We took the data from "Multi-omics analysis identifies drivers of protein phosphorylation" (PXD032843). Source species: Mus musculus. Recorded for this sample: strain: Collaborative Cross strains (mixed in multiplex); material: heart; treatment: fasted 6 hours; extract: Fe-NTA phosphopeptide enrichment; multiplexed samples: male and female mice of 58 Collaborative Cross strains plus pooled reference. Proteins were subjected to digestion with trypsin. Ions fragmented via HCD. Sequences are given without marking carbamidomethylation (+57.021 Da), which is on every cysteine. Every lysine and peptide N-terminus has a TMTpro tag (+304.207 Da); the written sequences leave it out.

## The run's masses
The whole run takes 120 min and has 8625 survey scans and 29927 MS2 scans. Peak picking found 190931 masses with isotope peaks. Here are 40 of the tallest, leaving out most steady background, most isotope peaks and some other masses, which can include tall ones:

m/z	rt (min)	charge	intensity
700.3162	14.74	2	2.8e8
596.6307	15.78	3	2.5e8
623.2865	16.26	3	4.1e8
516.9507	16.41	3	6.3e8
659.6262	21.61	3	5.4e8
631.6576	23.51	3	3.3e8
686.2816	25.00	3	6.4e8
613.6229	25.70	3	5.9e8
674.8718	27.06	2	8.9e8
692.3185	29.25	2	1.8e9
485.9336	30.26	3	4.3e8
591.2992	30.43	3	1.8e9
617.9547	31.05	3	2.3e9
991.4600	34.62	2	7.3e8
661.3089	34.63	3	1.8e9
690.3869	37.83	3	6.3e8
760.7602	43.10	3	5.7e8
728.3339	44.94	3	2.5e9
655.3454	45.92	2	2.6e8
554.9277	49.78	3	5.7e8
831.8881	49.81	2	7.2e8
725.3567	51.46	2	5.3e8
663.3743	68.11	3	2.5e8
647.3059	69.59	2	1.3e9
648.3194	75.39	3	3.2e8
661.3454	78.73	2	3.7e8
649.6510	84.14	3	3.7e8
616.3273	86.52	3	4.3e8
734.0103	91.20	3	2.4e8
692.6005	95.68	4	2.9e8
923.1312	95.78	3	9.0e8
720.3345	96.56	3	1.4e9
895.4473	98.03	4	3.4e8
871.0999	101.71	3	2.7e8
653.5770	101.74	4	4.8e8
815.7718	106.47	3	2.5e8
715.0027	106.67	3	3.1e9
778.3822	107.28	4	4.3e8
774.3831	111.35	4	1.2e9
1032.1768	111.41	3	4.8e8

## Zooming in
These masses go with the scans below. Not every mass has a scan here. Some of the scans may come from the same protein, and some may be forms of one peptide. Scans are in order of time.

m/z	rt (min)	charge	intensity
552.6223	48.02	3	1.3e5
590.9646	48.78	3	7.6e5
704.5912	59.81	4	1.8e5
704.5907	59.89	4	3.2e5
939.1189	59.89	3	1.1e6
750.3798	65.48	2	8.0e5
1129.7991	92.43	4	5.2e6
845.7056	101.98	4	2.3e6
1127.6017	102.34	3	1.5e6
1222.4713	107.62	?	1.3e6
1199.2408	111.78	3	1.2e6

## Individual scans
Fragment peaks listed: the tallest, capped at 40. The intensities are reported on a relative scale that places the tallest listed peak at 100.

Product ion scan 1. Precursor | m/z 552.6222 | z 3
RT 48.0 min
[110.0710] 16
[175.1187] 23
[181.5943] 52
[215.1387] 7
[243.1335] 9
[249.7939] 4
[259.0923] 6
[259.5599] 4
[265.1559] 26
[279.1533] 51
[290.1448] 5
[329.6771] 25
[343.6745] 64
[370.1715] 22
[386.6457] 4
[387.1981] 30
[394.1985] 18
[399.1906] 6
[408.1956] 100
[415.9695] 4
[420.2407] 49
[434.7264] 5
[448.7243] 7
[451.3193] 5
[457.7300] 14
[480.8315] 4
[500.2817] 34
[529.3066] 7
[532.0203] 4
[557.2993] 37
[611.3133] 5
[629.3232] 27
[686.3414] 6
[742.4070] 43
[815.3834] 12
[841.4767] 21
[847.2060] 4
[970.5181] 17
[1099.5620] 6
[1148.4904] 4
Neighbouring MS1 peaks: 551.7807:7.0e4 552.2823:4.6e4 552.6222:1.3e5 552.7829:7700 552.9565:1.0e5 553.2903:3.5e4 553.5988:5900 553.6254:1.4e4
Match: DHEEVLEIPDR (0.99)
Source protein: Band 3 anion transport protein (Slc4a1, P04919)
Assignments:
imm(H) 110.0710
y1 175.1187
internal-LE-CO 215.1387
internal-LE 243.1335
internal-EE 259.0923
b2++ 279.1533
y2 290.1448
b3++ 343.6745
y3-NH3 370.1715
y3 387.1981
b4-H2O++ 399.1906
b4++ 408.1956
b1 420.2407
b5-H2O++ 448.7243
b5++ 457.7300
y4 500.2817
a2 529.3066
b2 557.2993
y5-H2O 611.3133
y5 629.3232
b3 686.3414
y6 742.4070
b4 815.3834
y7 841.4767
y8 970.5181
y9 1099.5620

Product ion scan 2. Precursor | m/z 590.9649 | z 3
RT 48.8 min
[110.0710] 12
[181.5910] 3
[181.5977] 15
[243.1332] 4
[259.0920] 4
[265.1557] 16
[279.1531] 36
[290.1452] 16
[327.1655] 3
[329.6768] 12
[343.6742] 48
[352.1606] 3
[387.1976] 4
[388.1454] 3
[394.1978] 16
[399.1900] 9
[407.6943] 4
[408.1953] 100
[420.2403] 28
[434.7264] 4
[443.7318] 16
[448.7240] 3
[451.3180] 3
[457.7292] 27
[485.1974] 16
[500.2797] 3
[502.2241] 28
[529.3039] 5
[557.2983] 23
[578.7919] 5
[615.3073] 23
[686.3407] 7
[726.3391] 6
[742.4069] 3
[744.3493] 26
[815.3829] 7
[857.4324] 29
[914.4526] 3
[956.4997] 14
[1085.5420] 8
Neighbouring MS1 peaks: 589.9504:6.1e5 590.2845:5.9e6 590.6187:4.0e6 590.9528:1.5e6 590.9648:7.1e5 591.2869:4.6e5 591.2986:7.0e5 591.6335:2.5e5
Relative to scan 1, this peptide measures about 115.03 Da heavier. The peaks in common include scan 1's b1, b2, b2++, b3, b3++, b4, b4++ and b5++. Moved by the same mass: that scan's y1 to 290.1452 (y2 here), y3 to 502.2241 (y4 here), y4 to 615.3073 (y5 here), y5 to 744.3493 (y6 here), y6 to 857.4324 (y7 here).
Match: DHEEVLEIPDRD (0.99)
Source protein: Band 3 anion transport protein (Slc4a1, P04919)
Assignments:
imm(H) 110.0710
internal-LE 243.1332
internal-EE 259.0920
b2++ 279.1531
y2 290.1452
b3++ 343.6742
y3-NH3 388.1454
b4-H2O++ 399.1900
b4++ 408.1953
b1 420.2403
b5-H2O++ 448.7240
b5++ 457.7292
y4-NH3 485.1974
y4 502.2241
a2 529.3039
b2 557.2983
b7++ 578.7919
y5 615.3073
b3 686.3407
y6-H2O 726.3391
y6 744.3493
b4 815.3829
y7 857.4324
b5 914.4526
y8 956.4997
y9 1085.5420

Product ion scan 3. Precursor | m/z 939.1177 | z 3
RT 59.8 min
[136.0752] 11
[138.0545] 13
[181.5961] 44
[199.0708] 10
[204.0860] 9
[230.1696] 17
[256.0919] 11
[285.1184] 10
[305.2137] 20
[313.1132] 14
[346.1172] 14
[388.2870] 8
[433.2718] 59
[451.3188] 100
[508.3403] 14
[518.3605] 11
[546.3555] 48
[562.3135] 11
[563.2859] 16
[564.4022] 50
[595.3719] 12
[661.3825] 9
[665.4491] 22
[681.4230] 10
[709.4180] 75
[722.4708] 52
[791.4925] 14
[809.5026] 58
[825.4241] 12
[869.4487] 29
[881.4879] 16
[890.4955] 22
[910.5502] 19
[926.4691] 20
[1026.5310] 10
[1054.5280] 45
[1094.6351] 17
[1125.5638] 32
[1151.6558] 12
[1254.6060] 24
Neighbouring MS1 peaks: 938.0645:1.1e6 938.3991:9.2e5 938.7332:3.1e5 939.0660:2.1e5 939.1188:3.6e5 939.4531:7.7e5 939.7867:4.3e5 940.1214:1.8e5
Match: QLYCGQAEGGS(ph)EGPSTSGTLK (0.98)
Source protein: Band 3 anion transport protein (Slc4a1, P04919)
Assignments:
imm(Y) 136.0752
tag ion 305.2137
internal-CGQ 346.1172
b1 433.2718
y1 451.3188
a2 518.3605
b2 546.3555
y2 564.4022
y3 665.4491
a3 681.4230
b3 709.4180
y4 722.4708
y5-H2O 791.4925
y5 809.5026
b4 869.4487
y6 910.5502
b5 926.4691
a6 1026.5310
b6 1054.5280
y8 1094.6351
b7 1125.5638
y9 1151.6558
b8 1254.6060

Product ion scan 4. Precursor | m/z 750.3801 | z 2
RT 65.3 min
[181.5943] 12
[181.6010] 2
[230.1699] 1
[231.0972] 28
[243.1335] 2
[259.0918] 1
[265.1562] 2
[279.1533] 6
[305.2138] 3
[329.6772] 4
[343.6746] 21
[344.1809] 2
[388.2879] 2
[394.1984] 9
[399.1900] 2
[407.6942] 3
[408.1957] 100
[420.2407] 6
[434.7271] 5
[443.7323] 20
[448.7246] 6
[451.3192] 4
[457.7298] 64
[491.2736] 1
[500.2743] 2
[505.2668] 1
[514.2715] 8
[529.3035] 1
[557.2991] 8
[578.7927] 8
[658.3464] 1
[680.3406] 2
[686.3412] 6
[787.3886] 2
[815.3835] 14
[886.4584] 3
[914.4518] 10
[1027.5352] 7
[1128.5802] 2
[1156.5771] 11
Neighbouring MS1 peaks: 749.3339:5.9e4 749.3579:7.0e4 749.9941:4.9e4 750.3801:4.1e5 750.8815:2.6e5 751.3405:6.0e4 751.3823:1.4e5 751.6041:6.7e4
Relative to scan 1, the neutral mass is about 156.10 Da lighter. Shared peaks include scan 1's b1, b2, b3, b4 and b5++. Moved by the same mass: that scan's y3 to 231.0972 (y2 here), y4 to 344.1809 (y3 here).
Match: DHEEVLEIPD (0.99)
Source protein: Band 3 anion transport protein (Slc4a1, P04919)
Assignments:
y2 231.0972
internal-LE 243.1335
internal-EE 259.0918
tag ion 305.2138
y3 344.1809
b1 420.2407
b5-H2O++ 448.7246
b5++ 457.7298
b6-H2O++ 505.2668
b6++ 514.2715
a2 529.3035
b2 557.2991
b7++ 578.7927
a3 658.3464
b3 686.3412
a4 787.3886
b4 815.3835
a5 886.4584
b5 914.4518
b6 1027.5352
a7 1128.5802
b7 1156.5771

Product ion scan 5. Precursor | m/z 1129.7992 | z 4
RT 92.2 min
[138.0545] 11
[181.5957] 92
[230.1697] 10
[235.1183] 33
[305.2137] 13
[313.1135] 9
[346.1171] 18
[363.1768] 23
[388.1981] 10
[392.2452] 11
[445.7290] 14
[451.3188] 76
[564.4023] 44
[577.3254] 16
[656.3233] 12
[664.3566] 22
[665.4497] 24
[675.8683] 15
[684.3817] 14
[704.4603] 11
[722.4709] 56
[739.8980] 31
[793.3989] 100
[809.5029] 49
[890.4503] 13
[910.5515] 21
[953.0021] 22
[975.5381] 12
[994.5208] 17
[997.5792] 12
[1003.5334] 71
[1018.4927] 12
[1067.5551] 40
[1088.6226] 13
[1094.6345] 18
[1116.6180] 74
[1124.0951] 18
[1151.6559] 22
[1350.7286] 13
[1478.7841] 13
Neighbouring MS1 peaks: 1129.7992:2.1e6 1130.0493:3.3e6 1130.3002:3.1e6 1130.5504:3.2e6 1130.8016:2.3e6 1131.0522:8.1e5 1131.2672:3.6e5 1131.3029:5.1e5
Against scan 3, this peptide measures about 1700.84 Da heavier. The peaks in common include that scan's y1, y2, y3, y4, y5, y6, y8 and y9.
Match: SGGASEPLLPHQPSLETQLYCGQAEGGS(ph)EGPSTSGTLK (0.80); alternatively SGGASEPLLPHQPSLETQLY(ph)CGQAEGGSEGPSTSGTLK (0.15)
Source protein: Band 3 anion transport protein (Slc4a1, P04919)
Assignments for the leading candidate:
internal-PH 235.1183
tag ion 305.2137
internal-CGQ 346.1171
internal-PHQ 363.1768
b1 392.2452
y1 451.3188
y2 564.4023
b4 577.3254
internal-PSLETQ 656.3233
b5 664.3566
y3 665.4497
b11++ 675.8683
y4-H2O 704.4603
y4 722.4709
b12++ 739.8980
b6 793.3989
y5 809.5029
b7 890.4503
y6 910.5515
b16++ 953.0021
a8 975.5381
b17-H2O++ 994.5208
y7 997.5792
b8 1003.5334
b18++ 1067.5551
a9 1088.6226
y8 1094.6345
b9 1116.6180
b19++ 1124.0951
y9 1151.6559
b11 1350.7286
b12 1478.7841

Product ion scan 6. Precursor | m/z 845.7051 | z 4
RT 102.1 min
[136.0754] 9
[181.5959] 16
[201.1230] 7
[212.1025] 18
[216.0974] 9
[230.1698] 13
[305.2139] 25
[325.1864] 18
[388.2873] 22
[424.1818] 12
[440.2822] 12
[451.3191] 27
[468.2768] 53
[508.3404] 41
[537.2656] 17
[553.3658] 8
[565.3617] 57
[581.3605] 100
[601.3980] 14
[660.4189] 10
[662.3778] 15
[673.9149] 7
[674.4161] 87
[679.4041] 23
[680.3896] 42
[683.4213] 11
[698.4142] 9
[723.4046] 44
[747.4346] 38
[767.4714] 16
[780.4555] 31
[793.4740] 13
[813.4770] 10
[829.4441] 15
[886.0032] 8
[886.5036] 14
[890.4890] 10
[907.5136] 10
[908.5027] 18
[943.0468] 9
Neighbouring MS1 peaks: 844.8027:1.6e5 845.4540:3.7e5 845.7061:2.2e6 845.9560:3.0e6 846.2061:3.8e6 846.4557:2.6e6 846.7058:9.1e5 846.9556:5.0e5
Match: YLPS(ph)PAKPDPNLYNTLDLNGGK (0.99)
Source protein: Band 3 anion transport protein (Slc4a1, P04919)
Assignments:
imm(Y) 136.0754
internal-PN 212.1025
internal-NT 216.0974
tag ion 305.2139
internal-PNL 325.1864
internal-PDPN 424.1818
a1 440.2822
y1 451.3191
b1 468.2768
y2 508.3404
internal-PDPNL 537.2656
a2 553.3658
y3 565.3617
b2 581.3605
internal-PAK 601.3980
y4-NH3 662.3778
b7-H3PO4++ 674.4161
y4 679.4041
b7++ 723.4046
b4-H3PO4 747.4346
b9-H3PO4++ 780.4555
internal-PAKPD 813.4770
b9++ 829.4441
b11-H3PO4++ 886.0032
b11-H3PO4++ 13C 886.5036
y6-NH3 890.4890
y6 907.5136

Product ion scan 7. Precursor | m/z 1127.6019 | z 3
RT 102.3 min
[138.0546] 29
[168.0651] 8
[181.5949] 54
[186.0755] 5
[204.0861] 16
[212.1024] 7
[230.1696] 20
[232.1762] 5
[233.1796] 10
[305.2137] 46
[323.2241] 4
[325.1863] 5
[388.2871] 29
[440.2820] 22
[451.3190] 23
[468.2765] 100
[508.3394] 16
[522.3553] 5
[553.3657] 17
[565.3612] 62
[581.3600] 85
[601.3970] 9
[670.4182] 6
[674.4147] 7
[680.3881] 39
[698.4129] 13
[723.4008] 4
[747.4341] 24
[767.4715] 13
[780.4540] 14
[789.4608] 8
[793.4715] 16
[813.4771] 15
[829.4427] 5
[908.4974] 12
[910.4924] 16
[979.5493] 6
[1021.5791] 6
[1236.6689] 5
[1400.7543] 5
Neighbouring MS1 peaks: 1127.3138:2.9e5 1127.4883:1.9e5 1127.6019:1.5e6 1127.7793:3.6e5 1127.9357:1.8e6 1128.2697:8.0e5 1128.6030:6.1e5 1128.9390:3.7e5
Compared with scan 6, the neutral mass is about 0.99 Da heavier. Recurring here: that scan's b1, b2, y1, y2 and y3. Shifted by that mass: scan 6's y4 to 680.3881, y6 to 908.4974.
Match: YLPSPAKPDPNLY(ph)NTLDLN(deam)GGK (0.75); alternatively other (0.25)
Source protein: Band 3 anion transport protein (Slc4a1, P04919), if the peptide is right
Assignments:
internal-PN 212.1024
tag ion 305.2137
internal-PNL 325.1863
a1 440.2820
y1 451.3190
b1 468.2765
y2 508.3394
a2 553.3657
y3 565.3612
b2 581.3600
internal-PAK 601.3970
b7-H2O++ 674.4147
y4 680.3881
b4-H2O 747.4341
b9-H2O++ 780.4540
b9++ 789.4608
y5 793.4715
internal-PAKPD 813.4771
y6 908.4974
y7 1021.5791
y9 1236.6689

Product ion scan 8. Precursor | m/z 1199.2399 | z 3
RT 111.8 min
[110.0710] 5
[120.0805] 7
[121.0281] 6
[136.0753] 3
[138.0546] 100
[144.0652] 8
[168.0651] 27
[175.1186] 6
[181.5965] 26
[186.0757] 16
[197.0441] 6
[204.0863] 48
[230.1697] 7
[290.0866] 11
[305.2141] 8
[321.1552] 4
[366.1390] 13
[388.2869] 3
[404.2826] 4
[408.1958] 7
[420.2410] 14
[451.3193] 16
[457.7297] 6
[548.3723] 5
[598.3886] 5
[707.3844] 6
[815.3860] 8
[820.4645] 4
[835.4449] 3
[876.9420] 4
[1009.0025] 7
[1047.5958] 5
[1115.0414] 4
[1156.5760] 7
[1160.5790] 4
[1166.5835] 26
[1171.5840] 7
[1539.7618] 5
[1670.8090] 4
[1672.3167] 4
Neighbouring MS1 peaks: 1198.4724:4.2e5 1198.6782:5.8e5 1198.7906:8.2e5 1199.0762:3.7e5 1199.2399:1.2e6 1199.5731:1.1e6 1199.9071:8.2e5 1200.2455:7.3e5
Compared with scan 2, the neutral mass is about 1824.82 Da heavier. Recurring here: that scan's b1, b4, b4++ and b5++.
Match: DHEEVLEIPDRDS(ph)EEELENIIGQIAYR (0.90)
Source protein: Band 3 anion transport protein (Slc4a1, P04919)
Assignments:
imm(H) 110.0710
imm(Y) 136.0753
y1 175.1186
tag ion 305.2141
y2-NH3 321.1552
b4++ 408.1958
b1 420.2410
b5++ 457.7297
y6 707.3844
b4 815.3860
y7 820.4645
b12++ 876.9420
y17-H3PO4++ 1009.0025
y9 1047.5958
y19-H3PO4++ 1115.0414
b7 1156.5760
precursor-H3PO4+++ 1166.5835
y20-H3PO4++ 1171.5840
y26-H3PO4++ 1539.7618

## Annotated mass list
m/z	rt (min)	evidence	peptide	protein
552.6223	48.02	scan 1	DHEEVLEIPDR	Slc4a1
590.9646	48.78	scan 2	DHEEVLEIPDRD	Slc4a1
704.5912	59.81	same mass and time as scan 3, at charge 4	QLYCGQAEGGS(ph)EGPSTSGTLK	Slc4a1
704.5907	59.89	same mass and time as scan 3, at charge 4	QLYCGQAEGGS(ph)EGPSTSGTLK	Slc4a1
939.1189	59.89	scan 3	QLYCGQAEGGS(ph)EGPSTSGTLK	Slc4a1
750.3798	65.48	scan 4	DHEEVLEIPD	Slc4a1
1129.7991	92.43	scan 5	SGGASEPLLPHQPSLETQLYCGQAEGGS(ph)EGPSTSGTLK (site uncertain)	Slc4a1
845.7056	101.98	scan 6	YLPS(ph)PAKPDPNLYNTLDLNGGK	Slc4a1
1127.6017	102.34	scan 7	YLPSPAKPDPNLY(ph)NTLDLN(deam)GGK (uncertain)	Slc4a1, if the peptide is right
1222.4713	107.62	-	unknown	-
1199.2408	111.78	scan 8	DHEEVLEIPDRDS(ph)EEELENIIGQIAYR	Slc4a1

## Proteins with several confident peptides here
- Scans 1, 2, 3, 4, 5, 6 and 8: 7 peptides of Band 3 anion transport protein (Slc4a1, P04919). These scans cover residues 6-32, 195-232 and 360-381 of its 929 residues. Scan 7 may belong here too.